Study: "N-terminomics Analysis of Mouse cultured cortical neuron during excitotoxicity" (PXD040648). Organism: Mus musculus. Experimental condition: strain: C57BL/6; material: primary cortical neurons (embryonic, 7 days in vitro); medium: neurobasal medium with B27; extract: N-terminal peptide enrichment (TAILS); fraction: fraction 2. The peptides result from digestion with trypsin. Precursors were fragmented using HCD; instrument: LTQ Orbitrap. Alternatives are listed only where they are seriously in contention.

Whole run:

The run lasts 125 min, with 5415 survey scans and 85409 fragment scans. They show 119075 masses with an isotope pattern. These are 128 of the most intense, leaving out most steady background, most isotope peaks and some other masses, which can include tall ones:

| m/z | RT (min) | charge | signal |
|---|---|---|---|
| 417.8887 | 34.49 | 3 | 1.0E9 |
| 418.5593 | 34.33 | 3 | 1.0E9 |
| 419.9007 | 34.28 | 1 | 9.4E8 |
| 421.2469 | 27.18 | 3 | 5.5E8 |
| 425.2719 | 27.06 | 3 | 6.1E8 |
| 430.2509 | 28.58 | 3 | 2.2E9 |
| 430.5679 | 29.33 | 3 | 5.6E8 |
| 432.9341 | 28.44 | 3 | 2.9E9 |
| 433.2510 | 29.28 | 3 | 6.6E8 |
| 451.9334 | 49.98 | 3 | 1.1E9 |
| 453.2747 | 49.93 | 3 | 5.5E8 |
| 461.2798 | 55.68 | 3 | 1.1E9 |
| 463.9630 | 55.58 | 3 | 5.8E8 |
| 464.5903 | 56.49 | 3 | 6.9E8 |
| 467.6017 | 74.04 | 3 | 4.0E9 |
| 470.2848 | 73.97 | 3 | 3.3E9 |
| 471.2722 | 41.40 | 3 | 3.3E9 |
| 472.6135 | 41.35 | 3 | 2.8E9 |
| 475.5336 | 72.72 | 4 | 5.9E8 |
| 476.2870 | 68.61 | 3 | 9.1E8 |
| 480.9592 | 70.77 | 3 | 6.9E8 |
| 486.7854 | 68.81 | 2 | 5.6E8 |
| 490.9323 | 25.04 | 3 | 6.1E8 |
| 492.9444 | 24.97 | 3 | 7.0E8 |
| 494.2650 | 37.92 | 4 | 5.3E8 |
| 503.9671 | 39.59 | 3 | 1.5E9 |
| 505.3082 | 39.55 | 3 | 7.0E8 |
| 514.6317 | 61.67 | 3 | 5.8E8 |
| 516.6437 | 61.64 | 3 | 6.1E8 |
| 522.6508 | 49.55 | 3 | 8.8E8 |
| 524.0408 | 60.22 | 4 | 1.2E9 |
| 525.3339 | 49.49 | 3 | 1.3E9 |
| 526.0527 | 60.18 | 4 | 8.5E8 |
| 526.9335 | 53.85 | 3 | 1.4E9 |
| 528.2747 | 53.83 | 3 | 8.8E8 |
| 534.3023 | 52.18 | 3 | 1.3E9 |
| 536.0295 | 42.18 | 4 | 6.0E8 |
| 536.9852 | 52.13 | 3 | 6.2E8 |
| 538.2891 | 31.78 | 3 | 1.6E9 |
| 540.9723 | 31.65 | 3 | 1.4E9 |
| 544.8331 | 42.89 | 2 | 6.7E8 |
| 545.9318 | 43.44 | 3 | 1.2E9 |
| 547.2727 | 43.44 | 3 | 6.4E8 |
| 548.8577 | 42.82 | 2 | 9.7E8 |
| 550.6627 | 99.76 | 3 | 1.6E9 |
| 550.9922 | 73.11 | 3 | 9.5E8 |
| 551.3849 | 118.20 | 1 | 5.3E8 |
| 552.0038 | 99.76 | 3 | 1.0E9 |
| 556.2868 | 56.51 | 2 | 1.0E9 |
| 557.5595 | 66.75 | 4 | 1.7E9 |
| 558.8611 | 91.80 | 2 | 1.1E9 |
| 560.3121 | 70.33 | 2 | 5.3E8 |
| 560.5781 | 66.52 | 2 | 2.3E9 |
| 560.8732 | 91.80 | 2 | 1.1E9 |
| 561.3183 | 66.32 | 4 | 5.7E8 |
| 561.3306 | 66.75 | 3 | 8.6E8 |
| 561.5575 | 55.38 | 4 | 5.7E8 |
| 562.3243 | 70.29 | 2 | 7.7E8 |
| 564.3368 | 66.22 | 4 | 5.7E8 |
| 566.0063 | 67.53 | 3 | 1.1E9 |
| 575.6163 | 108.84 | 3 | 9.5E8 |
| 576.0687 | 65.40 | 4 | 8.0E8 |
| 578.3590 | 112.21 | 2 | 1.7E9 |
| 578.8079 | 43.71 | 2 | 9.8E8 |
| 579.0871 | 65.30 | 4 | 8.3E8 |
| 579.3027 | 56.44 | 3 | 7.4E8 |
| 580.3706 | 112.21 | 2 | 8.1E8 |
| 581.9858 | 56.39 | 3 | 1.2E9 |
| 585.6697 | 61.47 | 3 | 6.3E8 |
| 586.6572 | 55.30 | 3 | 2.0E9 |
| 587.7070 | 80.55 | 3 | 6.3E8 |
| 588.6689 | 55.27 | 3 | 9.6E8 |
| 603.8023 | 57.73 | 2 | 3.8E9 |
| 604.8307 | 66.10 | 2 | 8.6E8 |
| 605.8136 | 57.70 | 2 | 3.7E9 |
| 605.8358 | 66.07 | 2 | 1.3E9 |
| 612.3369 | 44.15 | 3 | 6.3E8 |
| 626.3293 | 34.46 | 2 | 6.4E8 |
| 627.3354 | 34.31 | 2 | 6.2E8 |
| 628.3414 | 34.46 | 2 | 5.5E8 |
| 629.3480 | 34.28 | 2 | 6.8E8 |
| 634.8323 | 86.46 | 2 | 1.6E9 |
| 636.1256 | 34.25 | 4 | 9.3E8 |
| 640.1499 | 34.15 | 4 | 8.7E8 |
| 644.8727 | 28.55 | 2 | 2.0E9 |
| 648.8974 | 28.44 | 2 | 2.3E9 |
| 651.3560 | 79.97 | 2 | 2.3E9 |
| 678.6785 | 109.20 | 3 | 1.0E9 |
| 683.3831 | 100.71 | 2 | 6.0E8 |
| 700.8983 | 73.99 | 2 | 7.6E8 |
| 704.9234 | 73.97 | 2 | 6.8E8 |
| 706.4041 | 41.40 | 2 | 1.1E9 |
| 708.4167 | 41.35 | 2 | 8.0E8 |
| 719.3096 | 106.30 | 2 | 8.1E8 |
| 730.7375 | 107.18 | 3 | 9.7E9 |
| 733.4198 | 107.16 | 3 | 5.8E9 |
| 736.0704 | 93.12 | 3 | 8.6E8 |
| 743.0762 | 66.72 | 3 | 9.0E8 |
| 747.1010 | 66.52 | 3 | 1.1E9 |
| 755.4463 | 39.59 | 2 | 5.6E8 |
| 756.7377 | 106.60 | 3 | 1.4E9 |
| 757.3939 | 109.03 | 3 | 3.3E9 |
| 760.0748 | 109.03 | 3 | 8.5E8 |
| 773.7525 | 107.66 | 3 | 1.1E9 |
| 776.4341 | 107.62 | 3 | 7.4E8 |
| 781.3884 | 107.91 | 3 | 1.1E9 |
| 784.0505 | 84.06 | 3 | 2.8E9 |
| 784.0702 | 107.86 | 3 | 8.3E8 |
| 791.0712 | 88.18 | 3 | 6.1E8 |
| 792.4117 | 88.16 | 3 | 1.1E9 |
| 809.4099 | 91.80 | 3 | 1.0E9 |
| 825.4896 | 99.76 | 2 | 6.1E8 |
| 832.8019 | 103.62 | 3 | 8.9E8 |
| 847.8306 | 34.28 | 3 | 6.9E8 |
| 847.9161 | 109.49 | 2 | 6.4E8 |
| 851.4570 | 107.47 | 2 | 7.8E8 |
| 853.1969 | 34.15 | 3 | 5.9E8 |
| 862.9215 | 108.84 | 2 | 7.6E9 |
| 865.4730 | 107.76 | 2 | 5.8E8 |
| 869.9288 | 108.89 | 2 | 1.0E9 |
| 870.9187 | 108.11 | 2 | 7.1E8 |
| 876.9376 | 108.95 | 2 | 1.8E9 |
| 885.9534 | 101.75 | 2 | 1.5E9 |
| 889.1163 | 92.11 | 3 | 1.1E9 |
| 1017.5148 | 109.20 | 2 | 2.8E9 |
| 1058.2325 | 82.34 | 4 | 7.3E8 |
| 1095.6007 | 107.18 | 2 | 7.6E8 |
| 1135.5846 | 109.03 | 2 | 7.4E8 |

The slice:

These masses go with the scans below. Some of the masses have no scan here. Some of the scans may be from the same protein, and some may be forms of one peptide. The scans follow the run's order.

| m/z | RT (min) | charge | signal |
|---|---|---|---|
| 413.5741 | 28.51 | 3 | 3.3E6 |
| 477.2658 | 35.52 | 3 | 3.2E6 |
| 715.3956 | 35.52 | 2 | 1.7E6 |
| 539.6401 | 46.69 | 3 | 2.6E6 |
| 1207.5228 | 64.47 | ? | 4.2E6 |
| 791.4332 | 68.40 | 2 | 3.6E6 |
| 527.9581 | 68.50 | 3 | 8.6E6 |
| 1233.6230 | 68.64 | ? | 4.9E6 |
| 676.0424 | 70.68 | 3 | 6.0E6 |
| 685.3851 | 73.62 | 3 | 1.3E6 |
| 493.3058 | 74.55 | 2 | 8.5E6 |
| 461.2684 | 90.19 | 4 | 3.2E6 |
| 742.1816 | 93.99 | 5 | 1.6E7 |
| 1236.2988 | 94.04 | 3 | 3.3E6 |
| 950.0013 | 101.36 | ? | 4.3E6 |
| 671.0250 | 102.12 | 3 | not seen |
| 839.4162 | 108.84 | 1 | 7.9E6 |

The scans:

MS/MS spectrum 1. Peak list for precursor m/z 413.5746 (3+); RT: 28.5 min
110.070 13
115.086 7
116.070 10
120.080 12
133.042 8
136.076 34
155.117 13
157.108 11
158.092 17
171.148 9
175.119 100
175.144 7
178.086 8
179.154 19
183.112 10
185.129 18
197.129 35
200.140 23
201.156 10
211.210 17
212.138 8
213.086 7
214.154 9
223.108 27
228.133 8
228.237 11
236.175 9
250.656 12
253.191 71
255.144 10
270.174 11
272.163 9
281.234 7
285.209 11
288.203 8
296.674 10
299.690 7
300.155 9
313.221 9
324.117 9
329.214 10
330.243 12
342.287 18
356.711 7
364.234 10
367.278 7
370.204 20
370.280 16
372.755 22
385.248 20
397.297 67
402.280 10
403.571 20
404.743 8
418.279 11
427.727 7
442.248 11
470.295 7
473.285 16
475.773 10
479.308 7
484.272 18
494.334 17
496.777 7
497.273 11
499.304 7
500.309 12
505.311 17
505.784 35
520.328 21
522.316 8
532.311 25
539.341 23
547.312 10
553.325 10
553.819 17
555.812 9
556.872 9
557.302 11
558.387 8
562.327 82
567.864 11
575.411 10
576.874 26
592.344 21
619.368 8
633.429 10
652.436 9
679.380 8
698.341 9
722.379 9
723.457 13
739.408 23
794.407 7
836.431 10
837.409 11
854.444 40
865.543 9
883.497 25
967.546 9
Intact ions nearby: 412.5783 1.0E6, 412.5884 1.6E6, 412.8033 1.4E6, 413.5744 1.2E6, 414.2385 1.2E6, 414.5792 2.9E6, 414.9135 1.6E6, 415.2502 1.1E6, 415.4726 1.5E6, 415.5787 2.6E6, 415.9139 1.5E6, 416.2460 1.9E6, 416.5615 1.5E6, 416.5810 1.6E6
Fragment assignments: y1 +R (175.119) | y3 +SK[+28.0313] (418.279) | y4 +S (505.311) | y5 +S (592.344) | y5^2 (296.674) | y6 +F (739.408) | y6^2 (370.204) | y7 +D (854.444) | y7^2 (427.727) | y8^2 +K[+28.0313] (505.784) | y9^2 +L (562.327) | b1 +[+28.0313]-S (116.070) | b4 +LK[+28.0313]D (500.309) | b4^2 (250.656) | y1-18 (157.108) | y1-17 (158.092) | y6-17 (722.379) | y7-18 (836.431) | y7-17 (837.409) | y8-18^2 (496.777) | y8-17^2 (497.273) | y9-18^2 (553.325) | y9-17^2 (553.819) | b3-18 (367.278) | internal-LK[+28.0313]D (385.248) | internal-LK[+28.0313]DF (532.311) | imm F (120.080)
First choice: [+28.0313]-SLK[+28.0313]DFSSSK[+28.0313]R, 90%

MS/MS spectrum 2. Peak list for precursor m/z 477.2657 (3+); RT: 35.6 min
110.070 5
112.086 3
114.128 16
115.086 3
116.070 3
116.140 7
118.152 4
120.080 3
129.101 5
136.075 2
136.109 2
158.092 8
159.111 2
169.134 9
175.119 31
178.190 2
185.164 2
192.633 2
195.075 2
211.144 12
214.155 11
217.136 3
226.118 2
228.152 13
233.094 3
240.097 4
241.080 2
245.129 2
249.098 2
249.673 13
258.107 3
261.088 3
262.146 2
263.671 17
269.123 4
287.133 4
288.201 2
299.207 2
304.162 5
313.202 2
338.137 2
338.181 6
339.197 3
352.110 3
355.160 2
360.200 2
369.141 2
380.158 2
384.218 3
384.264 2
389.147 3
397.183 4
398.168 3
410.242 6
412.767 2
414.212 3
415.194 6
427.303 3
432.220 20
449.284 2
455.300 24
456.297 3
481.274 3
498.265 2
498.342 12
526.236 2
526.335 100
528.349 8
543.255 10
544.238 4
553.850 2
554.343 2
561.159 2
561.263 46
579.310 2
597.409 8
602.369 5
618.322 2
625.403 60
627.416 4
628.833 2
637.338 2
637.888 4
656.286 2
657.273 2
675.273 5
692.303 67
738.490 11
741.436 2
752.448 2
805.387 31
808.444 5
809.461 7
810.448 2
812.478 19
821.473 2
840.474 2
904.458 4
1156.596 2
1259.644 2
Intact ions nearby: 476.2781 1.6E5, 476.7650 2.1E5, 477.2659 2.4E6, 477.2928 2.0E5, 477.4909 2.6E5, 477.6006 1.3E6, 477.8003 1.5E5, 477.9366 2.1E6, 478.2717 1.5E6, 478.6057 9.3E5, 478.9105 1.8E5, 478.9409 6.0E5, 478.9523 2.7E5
Fragment assignments: y1 +R (175.119) | y2 +E (304.162) | y3 +Q (432.220) | y4 +E (561.263) | y5 +M (692.303) | y6 +L (805.387) | y7 +V (904.458) | b3 +[+28.0313]-AK[+28.0313]Q (384.264) | b3^2 (192.633) | b4 +A (455.300) | b4^2 (228.152) | b5 +A (526.335) | b5^2 (263.671) | b6 +V (625.403) | b6^2 (313.202) | b7 +L (738.490) | y1-17 (158.092) | y2-17 (287.133) | y3-18 (414.212) | y3-17 (415.194) | y4-18 (543.255) | y4-17 (544.238) | y5-17 (675.273) | a4 (427.303) | a5 (498.342) | a6 (597.409) | internal-ME-28 (233.094) | internal-EQ-18 (240.097) | internal-EQ (258.107) | internal-ME (261.088) | internal-MEQ (389.147) | imm R-17 (112.086)
First choice: [+28.0313]-AK[+28.0313]QAAVLMEQER, 90%

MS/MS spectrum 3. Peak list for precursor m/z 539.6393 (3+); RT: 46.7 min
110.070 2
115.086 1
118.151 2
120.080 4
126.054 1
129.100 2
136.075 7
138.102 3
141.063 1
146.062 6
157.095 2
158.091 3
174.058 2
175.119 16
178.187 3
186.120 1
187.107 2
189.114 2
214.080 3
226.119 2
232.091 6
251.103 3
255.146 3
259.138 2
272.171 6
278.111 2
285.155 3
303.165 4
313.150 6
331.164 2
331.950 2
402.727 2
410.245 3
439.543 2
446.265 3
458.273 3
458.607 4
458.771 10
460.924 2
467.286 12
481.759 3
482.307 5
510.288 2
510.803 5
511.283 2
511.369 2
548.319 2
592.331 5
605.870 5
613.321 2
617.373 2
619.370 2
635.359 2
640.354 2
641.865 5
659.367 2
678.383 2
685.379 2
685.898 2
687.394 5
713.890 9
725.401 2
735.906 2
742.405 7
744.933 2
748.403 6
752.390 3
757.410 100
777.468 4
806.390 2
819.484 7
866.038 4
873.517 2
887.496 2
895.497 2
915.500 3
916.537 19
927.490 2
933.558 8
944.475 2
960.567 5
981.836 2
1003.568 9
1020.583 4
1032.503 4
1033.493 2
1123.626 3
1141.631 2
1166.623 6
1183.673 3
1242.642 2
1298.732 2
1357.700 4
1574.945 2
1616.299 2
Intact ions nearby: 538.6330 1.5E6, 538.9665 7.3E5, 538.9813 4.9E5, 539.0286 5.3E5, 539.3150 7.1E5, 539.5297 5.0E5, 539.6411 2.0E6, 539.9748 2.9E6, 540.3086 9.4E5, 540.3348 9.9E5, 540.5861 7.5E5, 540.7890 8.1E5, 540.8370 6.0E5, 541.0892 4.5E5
Fragment assignments: y1 +R (175.119) | y2 +P (272.171) | y4 +PL (482.307) | y8 (933.558) | y8^2 (467.286) | y9 +S (1020.583) | y9^2 (510.803) | y10 +Y (1183.673) | y10^2 (592.331) | y11^2 +V (641.865) | y12^2 +S (685.379) | y13^2 +G (713.890) | y14^2 +S (757.410) | y1-17 (158.091) | y2-17 (255.146) | y7-17 (819.484) | y7-17^2 (410.245) | y8-17 (916.537) | y8-18^2 (458.273) | y8-17^2 (458.771) | y9-17 (1003.568) | y10-17 (1166.623) | y14-18^2 (748.403) | internal-SV (187.107) | internal-SGS-18 (214.080) | internal-SGS (232.091) | internal-YS (251.103) | imm Y (136.075)
First choice: [+32.0564]-ASGSVYSPPTRPLPR, 90%

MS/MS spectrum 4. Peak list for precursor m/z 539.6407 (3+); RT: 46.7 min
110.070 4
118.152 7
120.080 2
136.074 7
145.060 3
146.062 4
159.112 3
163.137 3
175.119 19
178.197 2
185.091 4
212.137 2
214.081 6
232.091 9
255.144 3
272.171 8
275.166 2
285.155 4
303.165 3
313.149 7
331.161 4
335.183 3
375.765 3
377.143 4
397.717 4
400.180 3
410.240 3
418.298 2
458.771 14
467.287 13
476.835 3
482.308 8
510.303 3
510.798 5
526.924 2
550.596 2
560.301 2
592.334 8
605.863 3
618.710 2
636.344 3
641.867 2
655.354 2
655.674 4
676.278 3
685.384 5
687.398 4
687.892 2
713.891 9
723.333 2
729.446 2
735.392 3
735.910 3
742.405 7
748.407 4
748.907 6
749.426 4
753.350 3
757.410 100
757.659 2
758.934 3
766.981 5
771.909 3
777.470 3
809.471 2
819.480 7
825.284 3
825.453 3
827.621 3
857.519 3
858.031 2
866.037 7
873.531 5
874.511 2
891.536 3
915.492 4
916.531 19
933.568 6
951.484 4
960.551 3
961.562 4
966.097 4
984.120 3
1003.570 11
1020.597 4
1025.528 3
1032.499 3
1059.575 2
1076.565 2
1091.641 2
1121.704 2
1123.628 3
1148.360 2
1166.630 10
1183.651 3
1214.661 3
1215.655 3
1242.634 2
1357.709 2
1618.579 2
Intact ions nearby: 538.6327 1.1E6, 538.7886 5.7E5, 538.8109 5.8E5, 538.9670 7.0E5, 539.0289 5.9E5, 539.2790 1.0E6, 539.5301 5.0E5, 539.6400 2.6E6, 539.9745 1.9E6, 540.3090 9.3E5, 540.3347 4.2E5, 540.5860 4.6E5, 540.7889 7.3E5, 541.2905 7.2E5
The same precursor as scan 3 and at about the same time. Shared peaks include that scan's y9, y9^2, y10, y10^2, y11^2, y12^2, y13^2 and y14^2.
Fragment assignments: y1 +R (175.119) | y2 +P (272.171) | y4 +PL (482.308) | y8 (933.568) | y8^2 (467.287) | y9 +S (1020.597) | y9^2 (510.798) | y10 +Y (1183.651) | y10^2 (592.334) | y11^2 +V (641.867) | y12^2 +S (685.384) | y13^2 +G (713.891) | y14^2 +S (757.410) | b4 (335.183) | y2-17 (255.144) | y7-17 (819.480) | y7-17^2 (410.240) | y8-17 (916.531) | y8-17^2 (458.771) | y9-17 (1003.570) | y10-17 (1166.630) | y14-18^2 (748.407) | y14-17^2 (748.907) | b12-18 (1214.661) | a2 (163.137) | internal-SG (145.060) | internal-SP (185.091) | internal-SGS-18 (214.081) | internal-SGS (232.091) | internal-SGSV (331.161) | imm Y (136.074) | b12-18 iso1 (1215.655)
First choice: [+32.0564]-ASGSVYSPPTRPLPR, 90%

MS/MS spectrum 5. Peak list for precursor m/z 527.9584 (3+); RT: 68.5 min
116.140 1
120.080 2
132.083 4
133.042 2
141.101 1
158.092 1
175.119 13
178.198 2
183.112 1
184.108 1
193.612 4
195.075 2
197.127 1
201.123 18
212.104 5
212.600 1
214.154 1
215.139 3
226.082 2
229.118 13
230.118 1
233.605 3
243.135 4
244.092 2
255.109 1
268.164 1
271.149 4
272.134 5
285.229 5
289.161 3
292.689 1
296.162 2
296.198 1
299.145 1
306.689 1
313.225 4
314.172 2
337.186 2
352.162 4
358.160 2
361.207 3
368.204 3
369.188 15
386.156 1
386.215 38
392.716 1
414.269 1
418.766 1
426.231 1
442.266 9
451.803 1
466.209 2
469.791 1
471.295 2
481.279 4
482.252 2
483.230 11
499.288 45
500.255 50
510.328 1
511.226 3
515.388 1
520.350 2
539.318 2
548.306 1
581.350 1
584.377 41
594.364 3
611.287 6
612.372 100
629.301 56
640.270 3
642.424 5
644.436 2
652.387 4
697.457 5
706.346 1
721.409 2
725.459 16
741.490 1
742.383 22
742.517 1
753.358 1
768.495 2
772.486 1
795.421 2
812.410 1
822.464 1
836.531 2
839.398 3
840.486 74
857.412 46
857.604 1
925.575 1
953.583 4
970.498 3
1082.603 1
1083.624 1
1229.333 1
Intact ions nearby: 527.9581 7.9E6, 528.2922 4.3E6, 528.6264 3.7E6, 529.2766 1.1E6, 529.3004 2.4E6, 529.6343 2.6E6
Fragment assignments: y1 +R (175.119) | y2 +N (289.161) | y3 +P (386.215) | y3^2 (193.612) | y4 +N (500.255) | y5 +E (629.301) | y6 +I (742.383) | y7 +D (857.412) | y8 +I (970.498) | b2 +K[+28.0313]G (214.154) | b3 +V (313.225) | b4 +E (442.266) | b5 +G (499.288) | b6 +L (612.372) | b6^2 (306.689) | b7 +I (725.459) | b8 +D (840.486) | b9 +I (953.583) | b10 +E (1082.603) | y1-17 (158.092) | y2-17 (272.134) | y3-18 (368.204) | y3-17 (369.188) | y4-17 (483.230) | y5-18 (611.287) | y7-18 (839.398) | b2-17 (197.127) | b3-17 (296.198) | b5-18 (481.279) | b5-17 (482.252) | b6-18 (594.364) | b8-18 (822.464) | a3 (285.229) | a4 (414.269) | a5 (471.295) | a6 (584.377) | a7 (697.457) | a9 (925.575) | internal-NP-28 (184.108) | internal-VE-28 (201.123) | internal-NP (212.104) | internal-IE-28 (215.139) | internal-EN-18 (226.082) | internal-VE (229.118) | internal-IE (243.135) | internal-EN (244.092) | internal-DIE (358.160)
First choice: K[+28.0313]GVEGLIDIENPNR, 90%

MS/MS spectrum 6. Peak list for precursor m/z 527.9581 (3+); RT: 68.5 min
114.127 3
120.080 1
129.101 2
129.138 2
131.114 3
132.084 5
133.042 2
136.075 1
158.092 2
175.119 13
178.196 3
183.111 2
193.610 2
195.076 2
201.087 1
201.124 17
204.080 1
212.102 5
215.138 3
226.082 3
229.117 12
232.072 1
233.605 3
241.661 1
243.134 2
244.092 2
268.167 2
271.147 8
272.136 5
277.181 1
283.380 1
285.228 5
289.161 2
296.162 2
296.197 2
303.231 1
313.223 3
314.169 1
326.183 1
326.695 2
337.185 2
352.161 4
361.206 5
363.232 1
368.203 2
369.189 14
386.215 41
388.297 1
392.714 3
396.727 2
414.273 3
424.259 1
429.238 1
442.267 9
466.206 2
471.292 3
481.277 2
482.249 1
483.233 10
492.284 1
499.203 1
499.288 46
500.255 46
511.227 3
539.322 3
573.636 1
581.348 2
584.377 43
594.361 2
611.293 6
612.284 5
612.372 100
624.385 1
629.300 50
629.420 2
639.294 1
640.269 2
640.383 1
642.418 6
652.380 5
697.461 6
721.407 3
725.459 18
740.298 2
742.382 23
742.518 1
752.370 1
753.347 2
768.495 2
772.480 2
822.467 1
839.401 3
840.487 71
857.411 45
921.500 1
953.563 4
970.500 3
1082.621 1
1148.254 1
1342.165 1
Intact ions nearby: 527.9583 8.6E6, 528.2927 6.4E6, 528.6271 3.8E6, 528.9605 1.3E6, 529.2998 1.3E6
The same precursor as scan 5 and at about the same time. Shared peaks include that scan's y2, y3, y3^2, y4, y5, y6, y7 and y8.
Fragment assignments: y1 +R (175.119) | y2 +N (289.161) | y3 +P (386.215) | y3^2 (193.610) | y4 +N (500.255) | y5 +E (629.300) | y6 +I (742.382) | y7 +D (857.411) | y8 +I (970.500) | b3 +K[+28.0313]GV (313.223) | b4 +E (442.267) | b5 +G (499.288) | b6 +L (612.372) | b7 +I (725.459) | b7^2 (363.232) | b8 +D (840.487) | b9 +I (953.563) | b10 +E (1082.621) | y1-17 (158.092) | y2-17 (272.136) | y3-18 (368.203) | y3-17 (369.189) | y4-18 (482.249) | y4-17 (483.233) | y5-18 (611.293) | y5-17 (612.284) | y7-18 (839.401) | b3-17 (296.197) | b4-18 (424.259) | b5-18 (481.277) | b6-18 (594.361) | b8-18 (822.467) | a1 (129.138) | a3 (285.228) | a4 (414.273) | a5 (471.292) | a6 (584.377) | a7 (697.461) | internal-VE-28 (201.124) | internal-NP (212.102) | internal-IE-28 (215.138) | internal-EN-18 (226.082) | internal-VE (229.117) | internal-IE (243.134) | internal-EN (244.092)
First choice: K[+28.0313]GVEGLIDIENPNR, 80%

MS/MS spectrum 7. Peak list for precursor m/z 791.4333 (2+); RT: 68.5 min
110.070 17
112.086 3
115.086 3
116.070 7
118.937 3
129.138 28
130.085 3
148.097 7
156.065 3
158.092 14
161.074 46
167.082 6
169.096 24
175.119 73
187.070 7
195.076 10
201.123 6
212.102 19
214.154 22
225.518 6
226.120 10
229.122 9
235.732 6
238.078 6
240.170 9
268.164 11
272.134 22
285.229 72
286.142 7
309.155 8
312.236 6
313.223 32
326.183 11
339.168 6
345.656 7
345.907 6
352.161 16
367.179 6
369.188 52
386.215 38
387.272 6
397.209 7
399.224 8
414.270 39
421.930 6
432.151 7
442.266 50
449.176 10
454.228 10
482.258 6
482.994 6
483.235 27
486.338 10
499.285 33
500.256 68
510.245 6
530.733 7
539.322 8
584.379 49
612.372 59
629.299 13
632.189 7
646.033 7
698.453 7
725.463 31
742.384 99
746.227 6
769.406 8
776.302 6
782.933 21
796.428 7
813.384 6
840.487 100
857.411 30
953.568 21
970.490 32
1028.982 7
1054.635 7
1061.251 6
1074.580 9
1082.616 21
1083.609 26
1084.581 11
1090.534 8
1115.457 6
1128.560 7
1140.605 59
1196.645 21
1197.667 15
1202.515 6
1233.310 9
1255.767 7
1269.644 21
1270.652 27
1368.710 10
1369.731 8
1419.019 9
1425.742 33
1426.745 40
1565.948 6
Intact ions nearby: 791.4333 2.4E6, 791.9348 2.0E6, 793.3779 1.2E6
Same neutral mass as scan 5, at another charge and at about the same time. Shared peaks include that scan's b10, y1, y3, y4, y5, y6, y7 and y8.
Fragment assignments: y1 +R (175.119) | y3 +PN (386.215) | y4 +N (500.256) | y5 +E (629.299) | y6 +I (742.384) | y7 +D (857.411) | y8 +I (970.490) | y10 +GL (1140.605) | y11 +E (1269.644) | y12 +V (1368.710) | y13 +G (1425.742) | b2 +K[+28.0313]G (214.154) | b3 +V (313.223) | b4 +E (442.266) | b5 +G (499.285) | b6 +L (612.372) | b7 +I (725.463) | b8 +D (840.487) | b9 +I (953.568) | b10 +E (1082.616) | b11 +N (1196.645) | y1-17 (158.092) | y2-17 (272.134) | y3-17 (369.188) | y4-17 (483.235) | b5-17 (482.258) | a1 (129.138) | a3 (285.229) | a4 (414.270) | a6 (584.379) | parent-17^2 (782.933) | internal-EG (187.070) | internal-NP (212.102) | internal-GVE (286.142) | internal-VEGL (399.224) | internal-IENP (454.228) | imm R-17 (112.086) | y11 iso1 (1270.652) | y13 iso1 (1426.745)
First choice: K[+28.0313]GVEGLIDIENPNR, 60% or [+28.0313]-KGVEGLIDIENPNR, 30%

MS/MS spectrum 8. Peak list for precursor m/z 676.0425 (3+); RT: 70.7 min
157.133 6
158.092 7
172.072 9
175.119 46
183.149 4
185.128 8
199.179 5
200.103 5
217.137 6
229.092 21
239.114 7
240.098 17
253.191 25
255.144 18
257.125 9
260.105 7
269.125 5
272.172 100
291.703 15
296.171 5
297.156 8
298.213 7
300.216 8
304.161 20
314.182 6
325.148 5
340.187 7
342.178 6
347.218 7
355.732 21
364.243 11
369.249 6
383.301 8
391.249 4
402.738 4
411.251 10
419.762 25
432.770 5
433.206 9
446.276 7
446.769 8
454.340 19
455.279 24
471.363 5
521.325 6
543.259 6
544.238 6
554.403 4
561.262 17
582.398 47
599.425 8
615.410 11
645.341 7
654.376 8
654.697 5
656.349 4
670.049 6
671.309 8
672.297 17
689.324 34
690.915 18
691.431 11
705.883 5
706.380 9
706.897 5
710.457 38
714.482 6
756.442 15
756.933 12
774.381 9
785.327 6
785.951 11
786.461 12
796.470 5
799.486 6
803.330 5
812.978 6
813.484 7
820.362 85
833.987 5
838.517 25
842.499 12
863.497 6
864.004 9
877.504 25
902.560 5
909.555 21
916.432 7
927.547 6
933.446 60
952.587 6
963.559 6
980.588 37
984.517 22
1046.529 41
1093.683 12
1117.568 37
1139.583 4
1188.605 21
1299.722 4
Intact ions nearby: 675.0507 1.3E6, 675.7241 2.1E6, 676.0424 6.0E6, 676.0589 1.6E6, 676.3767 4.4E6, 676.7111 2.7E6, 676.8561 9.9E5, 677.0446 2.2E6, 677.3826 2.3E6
Fragment assignments: y1 +R (175.119) | y2 +E (304.161) | y3 +E (433.206) | y4 +Q (561.262) | y5 +Q (689.324) | y6 +M (820.362) | y7 +L (933.446) | y8 +L (1046.529) | y9 +A (1117.568) | y10 +A (1188.605) | b3 +LK[+28.0313]L (383.301) | b4 +A (454.340) | b5 +Q (582.398) | b5^2 (291.703) | b6 +Q (710.457) | b6^2 (355.732) | b7 +Q (838.517) | b7^2 (419.762) | b8 +A (909.555) | b8^2 (455.279) | b9 +A (980.588) | b10 +L (1093.683) | y1-17 (158.092) | y4-18 (543.259) | y4-17 (544.238) | y5-18 (671.309) | y5-17 (672.297) | y6-17 (803.330) | b2-17 (253.191) | b3-18^2 (183.149) | b6-17^2 (347.218) | b7-17^2 (411.251) | b8-18^2 (446.276) | b8-17^2 (446.769) | b9-17 (963.559) | a5 (554.403) | internal-LA-28 (157.133) | internal-LA (185.128) | internal-AQ (200.103) | internal-QQ (257.125) | internal-MQ (260.105) | internal-ALL (298.213) | internal-AALL (369.249)
First choice: LK[+28.0313]LAQQQAALLMQQEER, 85%

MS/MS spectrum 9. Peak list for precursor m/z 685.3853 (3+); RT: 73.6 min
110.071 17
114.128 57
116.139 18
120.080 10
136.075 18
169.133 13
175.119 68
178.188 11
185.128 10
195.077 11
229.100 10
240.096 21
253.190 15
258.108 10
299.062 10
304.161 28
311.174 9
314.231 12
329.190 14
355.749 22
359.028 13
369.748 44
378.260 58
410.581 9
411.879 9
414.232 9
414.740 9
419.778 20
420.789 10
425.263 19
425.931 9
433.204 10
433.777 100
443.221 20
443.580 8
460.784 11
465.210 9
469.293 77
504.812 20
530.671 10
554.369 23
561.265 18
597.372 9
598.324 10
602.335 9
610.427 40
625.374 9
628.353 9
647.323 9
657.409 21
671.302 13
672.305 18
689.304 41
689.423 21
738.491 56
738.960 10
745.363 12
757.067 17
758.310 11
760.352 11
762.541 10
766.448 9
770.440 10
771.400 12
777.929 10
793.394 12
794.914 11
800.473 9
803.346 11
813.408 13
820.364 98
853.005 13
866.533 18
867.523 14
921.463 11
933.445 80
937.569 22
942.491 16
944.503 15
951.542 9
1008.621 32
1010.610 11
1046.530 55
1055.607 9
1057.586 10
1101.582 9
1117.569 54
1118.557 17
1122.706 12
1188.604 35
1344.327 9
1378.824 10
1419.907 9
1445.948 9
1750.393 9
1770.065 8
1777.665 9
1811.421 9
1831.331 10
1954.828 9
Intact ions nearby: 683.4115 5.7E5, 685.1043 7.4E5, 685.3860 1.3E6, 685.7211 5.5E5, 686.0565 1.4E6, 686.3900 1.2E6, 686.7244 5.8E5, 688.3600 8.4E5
Compared with scan 8, the neutral mass is about 28.03 Da heavier. Recurring here: that scan's y2, y3, y4, y6, y7, y8, y9 and y10. Moved by the same mass, divided by the ion's charge: scan 8's b5 to 610.427, b6 to 738.491, b6^2 to 369.748, b7 to 866.533, b7^2 to 433.777.
Fragment assignments: y1 +R (175.119) | y2 +E (304.161) | y3 +E (433.204) | y4 +Q (561.265) | y6 +MQ (820.364) | y7 +L (933.445) | y8 +L (1046.530) | y9 +A (1117.569) | y10 +A (1188.604) | b5 (610.427) | b6 +Q (738.491) | b6^2 (369.748) | b7 +Q (866.533) | b7^2 (433.777) | b8 +A (937.569) | b8^2 (469.293) | b9 +A (1008.621) | b9^2 (504.812) | y5-18 (671.302) | y5-17 (672.305) | y6-17 (803.346) | y14-18^2 (813.408) | b7-17^2 (425.263) | b8-17^2 (460.784) | a1 (114.128) | internal-LA (185.128) | internal-QE-18 (240.096) | internal-QE (258.108)
First choice: [+28.0313]-LK[+28.0313]LAQQQAALLMQQEER, 90%

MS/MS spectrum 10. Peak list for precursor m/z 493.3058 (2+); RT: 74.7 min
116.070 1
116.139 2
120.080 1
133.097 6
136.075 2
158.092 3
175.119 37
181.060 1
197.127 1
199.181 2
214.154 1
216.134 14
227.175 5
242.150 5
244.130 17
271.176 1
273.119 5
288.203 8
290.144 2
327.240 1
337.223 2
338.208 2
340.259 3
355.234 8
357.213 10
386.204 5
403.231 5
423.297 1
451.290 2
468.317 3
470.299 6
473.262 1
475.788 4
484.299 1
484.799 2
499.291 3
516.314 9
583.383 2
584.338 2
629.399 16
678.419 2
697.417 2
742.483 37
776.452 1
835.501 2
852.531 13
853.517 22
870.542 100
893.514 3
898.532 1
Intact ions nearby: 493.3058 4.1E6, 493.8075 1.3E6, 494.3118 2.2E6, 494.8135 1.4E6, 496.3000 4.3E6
Fragment assignments: y1 +R (175.119) | y2 +D (290.144) | y3 +L (403.231) | y4 +I (516.314) | y5 +L (629.399) | y6 +L (742.483) | y7 +Q (870.542) | b1 +[+28.0313]-S (116.070) | b2 +Q (244.130) | b3 +L (357.213) | b4 +L (470.299) | b5 +I (583.383) | y1-17 (158.092) | y2-17 (273.119) | y3-17 (386.204) | y4-17 (499.291) | y7-18 (852.531) | y7-17 (853.517) | a2 (216.134) | parent-18^2 (484.299) | internal-LL-28 (199.181) | internal-QL-28 (214.154) | internal-LL (227.175) | internal-QL (242.150) | internal-LLI (340.259) | internal-QLL (355.234) | internal-QLLI (468.317)
First choice: [+28.0313]-SQLLILDR, 85%

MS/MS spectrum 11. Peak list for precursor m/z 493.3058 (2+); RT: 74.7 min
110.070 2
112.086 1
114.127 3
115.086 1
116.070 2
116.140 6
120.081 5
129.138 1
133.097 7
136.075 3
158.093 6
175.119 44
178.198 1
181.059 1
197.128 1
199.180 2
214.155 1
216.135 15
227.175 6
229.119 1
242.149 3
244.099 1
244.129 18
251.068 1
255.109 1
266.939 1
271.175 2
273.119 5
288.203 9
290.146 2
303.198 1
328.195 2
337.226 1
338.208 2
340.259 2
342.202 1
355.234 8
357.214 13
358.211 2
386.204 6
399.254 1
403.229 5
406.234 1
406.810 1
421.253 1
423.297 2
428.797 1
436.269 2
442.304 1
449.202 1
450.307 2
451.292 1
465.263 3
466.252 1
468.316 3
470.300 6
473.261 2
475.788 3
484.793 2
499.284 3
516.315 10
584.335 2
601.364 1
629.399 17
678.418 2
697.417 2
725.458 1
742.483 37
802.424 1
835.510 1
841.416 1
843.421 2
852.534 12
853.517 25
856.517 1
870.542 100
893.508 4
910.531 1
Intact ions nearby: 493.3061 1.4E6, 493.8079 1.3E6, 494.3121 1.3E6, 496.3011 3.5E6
Same precursor as scan 10 and at about the same time. Recurring here: that scan's b4, y1, y2, y3, y4, y5, y6 and y7.
Fragment assignments: y1 +R (175.119) | y2 +D (290.146) | y3 +L (403.229) | y4 +I (516.315) | y5 +L (629.399) | y6 +L (742.483) | y7 +Q (870.542) | b1 +[+28.0313]-S (116.070) | b2 +Q (244.129) | b3 +L (357.214) | b4 +L (470.300) | y1-17 (158.093) | y2-17 (273.119) | y3-17 (386.204) | y4-17 (499.284) | y6-17 (725.458) | y7-18 (852.534) | y7-17 (853.517) | a2 (216.135) | a4 (442.304) | parent-17^2 (484.793) | internal-LL-28 (199.180) | internal-QL-28 (214.155) | internal-LL (227.175) | internal-LD (229.119) | internal-QL (242.149) | internal-LLI (340.259) | internal-ILD (342.202) | internal-QLL (355.234) | internal-QLLI (468.316) | imm R-17 (112.086)
First choice: [+28.0313]-SQLLILDR, 85%

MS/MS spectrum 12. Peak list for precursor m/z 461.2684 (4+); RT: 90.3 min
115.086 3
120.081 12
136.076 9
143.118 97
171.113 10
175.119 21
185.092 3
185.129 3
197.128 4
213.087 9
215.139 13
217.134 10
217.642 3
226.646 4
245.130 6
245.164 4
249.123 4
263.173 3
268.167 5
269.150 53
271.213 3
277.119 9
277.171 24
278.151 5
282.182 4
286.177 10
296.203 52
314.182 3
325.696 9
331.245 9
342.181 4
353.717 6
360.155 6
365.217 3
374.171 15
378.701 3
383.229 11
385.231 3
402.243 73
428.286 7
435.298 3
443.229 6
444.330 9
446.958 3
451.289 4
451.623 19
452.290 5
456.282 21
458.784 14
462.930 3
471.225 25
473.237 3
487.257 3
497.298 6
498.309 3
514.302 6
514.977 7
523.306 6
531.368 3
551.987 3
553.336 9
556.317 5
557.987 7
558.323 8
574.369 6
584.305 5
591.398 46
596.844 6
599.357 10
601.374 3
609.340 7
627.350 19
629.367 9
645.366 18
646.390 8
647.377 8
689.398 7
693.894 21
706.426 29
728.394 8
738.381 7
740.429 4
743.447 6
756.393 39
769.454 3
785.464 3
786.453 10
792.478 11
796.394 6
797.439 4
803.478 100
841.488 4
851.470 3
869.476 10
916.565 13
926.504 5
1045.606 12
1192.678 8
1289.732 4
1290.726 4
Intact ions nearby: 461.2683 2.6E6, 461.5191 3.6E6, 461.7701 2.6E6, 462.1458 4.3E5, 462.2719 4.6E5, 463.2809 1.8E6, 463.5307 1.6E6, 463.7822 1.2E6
Fragment assignments: y1 +R (175.119) | y2 +K[+28.0313] (331.245) | y3 +I (444.330) | y4 +F (591.398) | y4^2 (296.203) | y5 +D (706.426) | y5^2 (353.717) | y6 +P (803.478) | y6^2 (402.243) | y7 +L (916.565) | y7^2 (458.784) | y8 +E (1045.606) | y8^2 (523.306) | y9 +F (1192.678) | y9^2 (596.844) | y10 +P (1289.732) | y10^2 (645.366) | y11^2 +P (693.894) | y11^3 (462.930) | y12^3 +K[+28.0313] (514.977) | y13^3 +E (557.987) | b2 +GI (171.113) | b4 +EK[+28.0313] (456.282) | b5 +P (553.336) | b5^2 (277.171) | b6^2 +P (325.696) | b8 +FE (926.504) | y4-17 (574.369) | y5-17 (689.398) | y6-18 (785.464) | y6-17 (786.453) | y8-18^2 (514.302) | b5-18^2 (268.167) | a2 (143.118) | a4 (428.286) | internal-PD-28 (185.092) | internal-PD (213.087) | internal-PF-28 (217.134) | internal-PF (245.130) | internal-FE-28 (249.123) | internal-FE (277.119) | internal-EK[+28.0313] (286.177) | internal-PPF (342.181) | internal-PDF (360.155) | internal-EK[+28.0313]P-18 (365.217) | internal-PFE (374.171) | internal-EK[+28.0313]P (383.229) | internal-PPFE (471.225) | internal-LPDF (473.237) | internal-PFEL (487.257) | internal-K[+28.0313]PPF (498.309) | internal-PPFEL (584.305) | internal-PDFIK[+28.0313] (629.367) | imm F (120.081) | y13^3 iso1 (558.323) | y10 iso1 (1290.726)
First choice: GIEK[+28.0313]PPFELPDFIK[+28.0313]R, 90%

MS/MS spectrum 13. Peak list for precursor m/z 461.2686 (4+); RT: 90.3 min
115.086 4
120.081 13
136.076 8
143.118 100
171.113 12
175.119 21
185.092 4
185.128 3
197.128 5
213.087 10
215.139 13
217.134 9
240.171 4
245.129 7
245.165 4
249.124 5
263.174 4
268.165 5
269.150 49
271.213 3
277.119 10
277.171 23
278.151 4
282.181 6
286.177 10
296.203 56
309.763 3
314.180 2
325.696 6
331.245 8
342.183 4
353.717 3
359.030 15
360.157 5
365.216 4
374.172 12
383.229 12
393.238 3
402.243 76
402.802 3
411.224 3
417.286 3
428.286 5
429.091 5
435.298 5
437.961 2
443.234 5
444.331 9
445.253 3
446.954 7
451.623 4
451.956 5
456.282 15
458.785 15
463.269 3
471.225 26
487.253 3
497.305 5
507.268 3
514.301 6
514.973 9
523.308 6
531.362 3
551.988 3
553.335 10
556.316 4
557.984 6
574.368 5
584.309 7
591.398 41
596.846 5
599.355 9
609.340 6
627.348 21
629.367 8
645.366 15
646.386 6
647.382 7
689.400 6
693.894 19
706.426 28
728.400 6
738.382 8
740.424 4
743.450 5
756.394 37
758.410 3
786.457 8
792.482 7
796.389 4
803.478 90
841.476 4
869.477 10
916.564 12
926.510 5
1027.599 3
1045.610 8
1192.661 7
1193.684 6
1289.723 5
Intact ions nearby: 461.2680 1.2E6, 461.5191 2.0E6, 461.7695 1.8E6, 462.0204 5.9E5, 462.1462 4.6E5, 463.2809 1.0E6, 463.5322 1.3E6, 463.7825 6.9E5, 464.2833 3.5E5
The same precursor as scan 12 and at about the same time. Shared peaks include scan 12's y8, y8^2, y9^2, y10, y10^2, y11^2, y12^3 and y13^3.
Fragment assignments: y1 +R (175.119) | y2 +K[+28.0313] (331.245) | y3 +I (444.331) | y4 +F (591.398) | y4^2 (296.203) | y5 +D (706.426) | y5^2 (353.717) | y6 +P (803.478) | y6^2 (402.243) | y7 +L (916.564) | y7^2 (458.785) | y8 +E (1045.610) | y8^2 (523.308) | y9^2 +F (596.846) | y10 +P (1289.723) | y10^2 (645.366) | y11^2 +P (693.894) | y12^3 +K[+28.0313] (514.973) | y13^3 +E (557.984) | b2 +GI (171.113) | b4 +EK[+28.0313] (456.282) | b5 +P (553.335) | b5^2 (277.171) | b6^2 +P (325.696) | y4-17 (574.368) | y5-17 (689.400) | y6-17 (786.457) | y6-18^2 (393.238) | y8-18 (1027.599) | y8-18^2 (514.301) | b5-18^2 (268.165) | a2 (143.118) | a4 (428.286) | internal-PD-28 (185.092) | internal-PD (213.087) | internal-PF-28 (217.134) | internal-PF (245.129) | internal-FE-28 (249.124) | internal-FE (277.119) | internal-EK[+28.0313] (286.177) | internal-PPF (342.183) | internal-PDF (360.157) | internal-EK[+28.0313]P-18 (365.216) | internal-PFE (374.172) | internal-EK[+28.0313]P (383.229) | internal-FIK[+28.0313] (417.286) | internal-PPFE (471.225) | internal-PFEL (487.253) | internal-PPFEL (584.309) | internal-PDFIK[+28.0313] (629.367) | imm F (120.081)
First choice: GIEK[+28.0313]PPFELPDFIK[+28.0313]R, 90%

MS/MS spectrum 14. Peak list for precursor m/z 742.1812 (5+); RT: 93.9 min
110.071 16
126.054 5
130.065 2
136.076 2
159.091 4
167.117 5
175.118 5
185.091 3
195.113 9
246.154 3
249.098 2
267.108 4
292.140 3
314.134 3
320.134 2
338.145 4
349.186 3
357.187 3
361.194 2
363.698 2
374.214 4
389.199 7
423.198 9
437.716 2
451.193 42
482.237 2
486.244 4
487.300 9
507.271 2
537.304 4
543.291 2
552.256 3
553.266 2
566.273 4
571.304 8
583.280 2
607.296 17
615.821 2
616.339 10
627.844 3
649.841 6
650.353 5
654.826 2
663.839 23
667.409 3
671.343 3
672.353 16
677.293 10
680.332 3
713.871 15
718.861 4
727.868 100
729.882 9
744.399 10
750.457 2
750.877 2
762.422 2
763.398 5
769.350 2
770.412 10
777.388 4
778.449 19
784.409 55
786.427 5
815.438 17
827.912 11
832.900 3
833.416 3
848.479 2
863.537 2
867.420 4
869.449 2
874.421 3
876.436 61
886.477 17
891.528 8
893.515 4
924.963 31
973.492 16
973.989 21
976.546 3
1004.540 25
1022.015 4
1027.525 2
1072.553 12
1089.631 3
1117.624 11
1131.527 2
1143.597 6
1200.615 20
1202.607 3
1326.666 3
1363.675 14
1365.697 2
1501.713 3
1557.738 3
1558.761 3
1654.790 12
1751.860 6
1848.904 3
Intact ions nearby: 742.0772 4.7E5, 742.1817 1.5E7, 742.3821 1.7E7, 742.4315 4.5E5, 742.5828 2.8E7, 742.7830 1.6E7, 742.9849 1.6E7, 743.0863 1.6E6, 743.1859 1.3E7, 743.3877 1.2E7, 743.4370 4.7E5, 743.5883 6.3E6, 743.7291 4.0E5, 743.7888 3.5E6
Fragment assignments: y1 +R (175.118) | y2 +A (246.154) | y3 +Q (374.214) | y4 +L (487.300) | y5 +E (616.339) | y6 +Q (744.399) | y7 +A (815.438) | y8 +A (886.477) | y9 +W (1072.553) | y10 +A (1143.597) | y11 +G (1200.615) | y12 +Y (1363.675) | y13^2 +H (750.877) | y14 +G (1557.738) | y15 +P (1654.790) | y15^2 (827.912) | y16 +P (1751.860) | y16^2 (876.436) | y17 +P (1848.904) | y17^2 (924.963) | y18^2 +P (973.492) | y19^2 +P (1022.015) | b9 (1027.525) | b11^2 +GE (607.296) | b12 +L (1326.666) | b12^2 (663.839) | b13^2 +Q (727.868) | b14^2 +L (784.409) | y3-17 (357.187) | y6-18^2 (363.698) | y8-17 (869.449) | y16-18^2 (867.420) | b12-18^2 (654.826) | b13-18^2 (718.861) | internal-PP-28 (167.117) | internal-PP (195.113) | internal-EH-18 (249.098) | internal-EH (267.108) | internal-PGH (292.140) | internal-AEH-18 (320.134) | internal-AEH (338.145) | internal-PPPG (349.186) | internal-PPPGH (486.244) | internal-PPPPPG (543.291) | internal-PPGHY (552.256) | imm H (110.071) | imm Y (136.076) | imm W (159.091) | y18^2 iso1 (973.989)
First choice: AAEHPEPPK[+70.0419]GELQLPPPPPPGHYGAWAAQELQAR, 50%

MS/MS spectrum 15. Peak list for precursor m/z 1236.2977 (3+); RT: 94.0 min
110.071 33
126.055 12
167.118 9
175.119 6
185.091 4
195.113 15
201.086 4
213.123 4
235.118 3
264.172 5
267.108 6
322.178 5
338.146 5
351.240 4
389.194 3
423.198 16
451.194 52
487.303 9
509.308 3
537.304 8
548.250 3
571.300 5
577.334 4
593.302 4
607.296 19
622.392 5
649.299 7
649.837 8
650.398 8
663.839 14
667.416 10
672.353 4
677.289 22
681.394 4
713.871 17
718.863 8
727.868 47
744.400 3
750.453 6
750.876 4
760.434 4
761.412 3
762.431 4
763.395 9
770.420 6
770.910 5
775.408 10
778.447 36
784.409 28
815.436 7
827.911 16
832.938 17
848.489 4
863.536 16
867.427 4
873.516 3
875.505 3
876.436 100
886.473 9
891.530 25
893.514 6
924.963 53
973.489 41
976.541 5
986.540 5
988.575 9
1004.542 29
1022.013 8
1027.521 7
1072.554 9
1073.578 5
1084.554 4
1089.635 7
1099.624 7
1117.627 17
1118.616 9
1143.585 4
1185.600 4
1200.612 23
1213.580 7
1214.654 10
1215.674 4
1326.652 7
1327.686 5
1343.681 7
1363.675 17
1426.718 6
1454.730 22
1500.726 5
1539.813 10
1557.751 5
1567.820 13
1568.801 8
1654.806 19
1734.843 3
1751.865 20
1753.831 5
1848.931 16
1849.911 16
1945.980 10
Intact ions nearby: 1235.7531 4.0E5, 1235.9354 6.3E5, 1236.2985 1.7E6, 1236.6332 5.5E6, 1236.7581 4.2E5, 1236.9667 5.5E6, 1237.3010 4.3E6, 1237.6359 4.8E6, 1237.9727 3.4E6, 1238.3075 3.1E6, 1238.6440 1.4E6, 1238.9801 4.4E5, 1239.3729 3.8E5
Fragment assignments: y1 +R (175.119) | y4 +LQA (487.303) | y6 +QE (744.400) | y7 +A (815.436) | y8 +A (886.473) | y9 +W (1072.554) | y10 +A (1143.585) | y11 +G (1200.612) | y12 +Y (1363.675) | y13 +H (1500.726) | y13^2 (750.876) | y14 +G (1557.751) | y15 +P (1654.806) | y15^2 (827.911) | y16 +P (1751.865) | y16^2 (876.436) | y17 +P (1848.931) | y17^2 (924.963) | y18 +P (1945.980) | y18^2 (973.489) | y19^2 +P (1022.013) | b9 (1027.521) | b10 +G (1084.554) | b11 +E (1213.580) | b11^2 (607.296) | b12^2 +L (663.839) | b13 +Q (1454.730) | b13^2 (727.868) | b14 +L (1567.820) | b14^2 (784.409) | b15^2 +P (832.938) | y16-17 (1734.843) | y16-18^2 (867.427) | b13-18^2 (718.863) | b14-18^2 (775.408) | a14 (1539.813) | internal-PP-28 (167.118) | internal-PP (195.113) | internal-AE (201.086) | internal-HP (235.118) | internal-EH (267.108) | internal-AEH (338.146) | internal-PPGH (389.194) | imm H (110.071)
First choice: AAEHPEPPK[+70.0419]GELQLPPPPPPGHYGAWAAQELQAR, 25%

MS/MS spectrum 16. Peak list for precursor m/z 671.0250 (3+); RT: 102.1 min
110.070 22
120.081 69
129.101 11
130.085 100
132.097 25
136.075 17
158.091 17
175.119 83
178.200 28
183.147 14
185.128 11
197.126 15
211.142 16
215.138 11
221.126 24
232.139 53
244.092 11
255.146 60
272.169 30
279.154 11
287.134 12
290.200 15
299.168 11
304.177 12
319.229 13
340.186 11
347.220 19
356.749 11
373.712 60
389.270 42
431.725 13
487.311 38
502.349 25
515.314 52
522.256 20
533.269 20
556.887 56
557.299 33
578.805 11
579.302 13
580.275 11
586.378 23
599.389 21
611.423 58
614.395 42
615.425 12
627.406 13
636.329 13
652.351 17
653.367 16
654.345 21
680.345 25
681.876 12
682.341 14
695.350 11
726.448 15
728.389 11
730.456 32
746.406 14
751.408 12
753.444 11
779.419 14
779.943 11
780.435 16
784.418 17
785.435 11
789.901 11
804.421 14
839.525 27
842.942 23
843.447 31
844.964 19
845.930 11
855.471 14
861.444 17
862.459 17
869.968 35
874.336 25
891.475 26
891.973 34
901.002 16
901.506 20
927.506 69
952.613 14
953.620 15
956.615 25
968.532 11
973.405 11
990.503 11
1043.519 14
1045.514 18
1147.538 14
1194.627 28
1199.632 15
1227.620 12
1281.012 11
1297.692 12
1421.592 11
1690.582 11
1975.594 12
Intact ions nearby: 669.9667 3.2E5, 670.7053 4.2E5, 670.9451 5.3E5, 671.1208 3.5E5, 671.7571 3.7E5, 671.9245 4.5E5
Fragment assignments: y1 +R (175.119) | y5 (557.299) | y5^2 (279.154) | y7 +IN (784.418) | y8 +A (855.471) | y9 +L (968.532) | y11 +PE (1194.627) | y15^2 (869.968) | y16^2 +D (927.506) | b8 (1043.519) | b8^2 (522.256) | b9^2 +L (578.805) | b10 +A (1227.620) | b15^2 (861.444) | y1-17 (158.091) | a1 (130.085) | a10 (1199.632) | internal-AIN (299.168) | internal-IPE (340.186) | imm F (120.081) | b9^2 iso1 (579.302)
First choice: [+28.0313]-EDFQRIPELAINPLGDR, 90%

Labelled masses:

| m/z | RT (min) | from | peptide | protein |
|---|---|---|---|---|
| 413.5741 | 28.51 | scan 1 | [+28.0313]-SLK[+28.0313]DFSSSK[+28.0313]R | Stxbp1 |
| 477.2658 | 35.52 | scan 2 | [+28.0313]-AK[+28.0313]QAAVLMEQER | Sf3b2 |
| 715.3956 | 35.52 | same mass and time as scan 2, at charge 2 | [+28.0313]-AK[+28.0313]QAAVLMEQER | Sf3b2 |
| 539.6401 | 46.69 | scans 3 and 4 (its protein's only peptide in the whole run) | [+32.0564]-ASGSVYSPPTRPLPR | Tenm3 (rests on one peptide) |
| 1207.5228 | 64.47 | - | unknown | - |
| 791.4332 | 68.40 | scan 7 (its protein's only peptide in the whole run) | K[+28.0313]GVEGLIDIENPNR (site uncertain) | Pdap1 (rests on one peptide) |
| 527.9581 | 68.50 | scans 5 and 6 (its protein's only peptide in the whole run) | K[+28.0313]GVEGLIDIENPNR | Pdap1 (rests on one peptide) |
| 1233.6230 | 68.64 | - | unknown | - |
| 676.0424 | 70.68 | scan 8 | LK[+28.0313]LAQQQAALLMQQEER | Sf3b2 |
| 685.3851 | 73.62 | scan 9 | [+28.0313]-LK[+28.0313]LAQQQAALLMQQEER | Sf3b2 |
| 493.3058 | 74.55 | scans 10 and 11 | [+28.0313]-SQLLILDR | Stxbp1 (or a close relative) |
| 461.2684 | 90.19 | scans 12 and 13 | GIEK[+28.0313]PPFELPDFIK[+28.0313]R | Sf3b2 |
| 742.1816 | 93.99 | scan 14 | AAEHPEPPK[+70.0419]GELQLPPPPPPGHYGAWAAQELQAR (uncertain) | Sf3b2, if the peptide is right |
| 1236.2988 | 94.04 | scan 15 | AAEHPEPPK[+70.0419]GELQLPPPPPPGHYGAWAAQELQAR (only a guess) | Sf3b2, if the peptide is right |
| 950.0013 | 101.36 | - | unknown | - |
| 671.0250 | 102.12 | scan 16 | [+28.0313]-EDFQRIPELAINPLGDR | Chp1 |
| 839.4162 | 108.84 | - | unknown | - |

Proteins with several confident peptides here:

- Scans 1, 10 and 11: 2 peptides of Syntaxin-binding protein 1 (Stxbp1, O08599). These scans cover residues 228-235 and 306-315 of its 594 residues. 1 of the peptides could also come from a close relative.
- Scans 2, 8, 9, 12 and 13: 3 peptides of Splicing factor 3B subunit 2 (Sf3b2, Q3UJB0). These scans cover residues 147-175 and 499-513 of its 878 residues. Scans 14 and 15 may belong here too.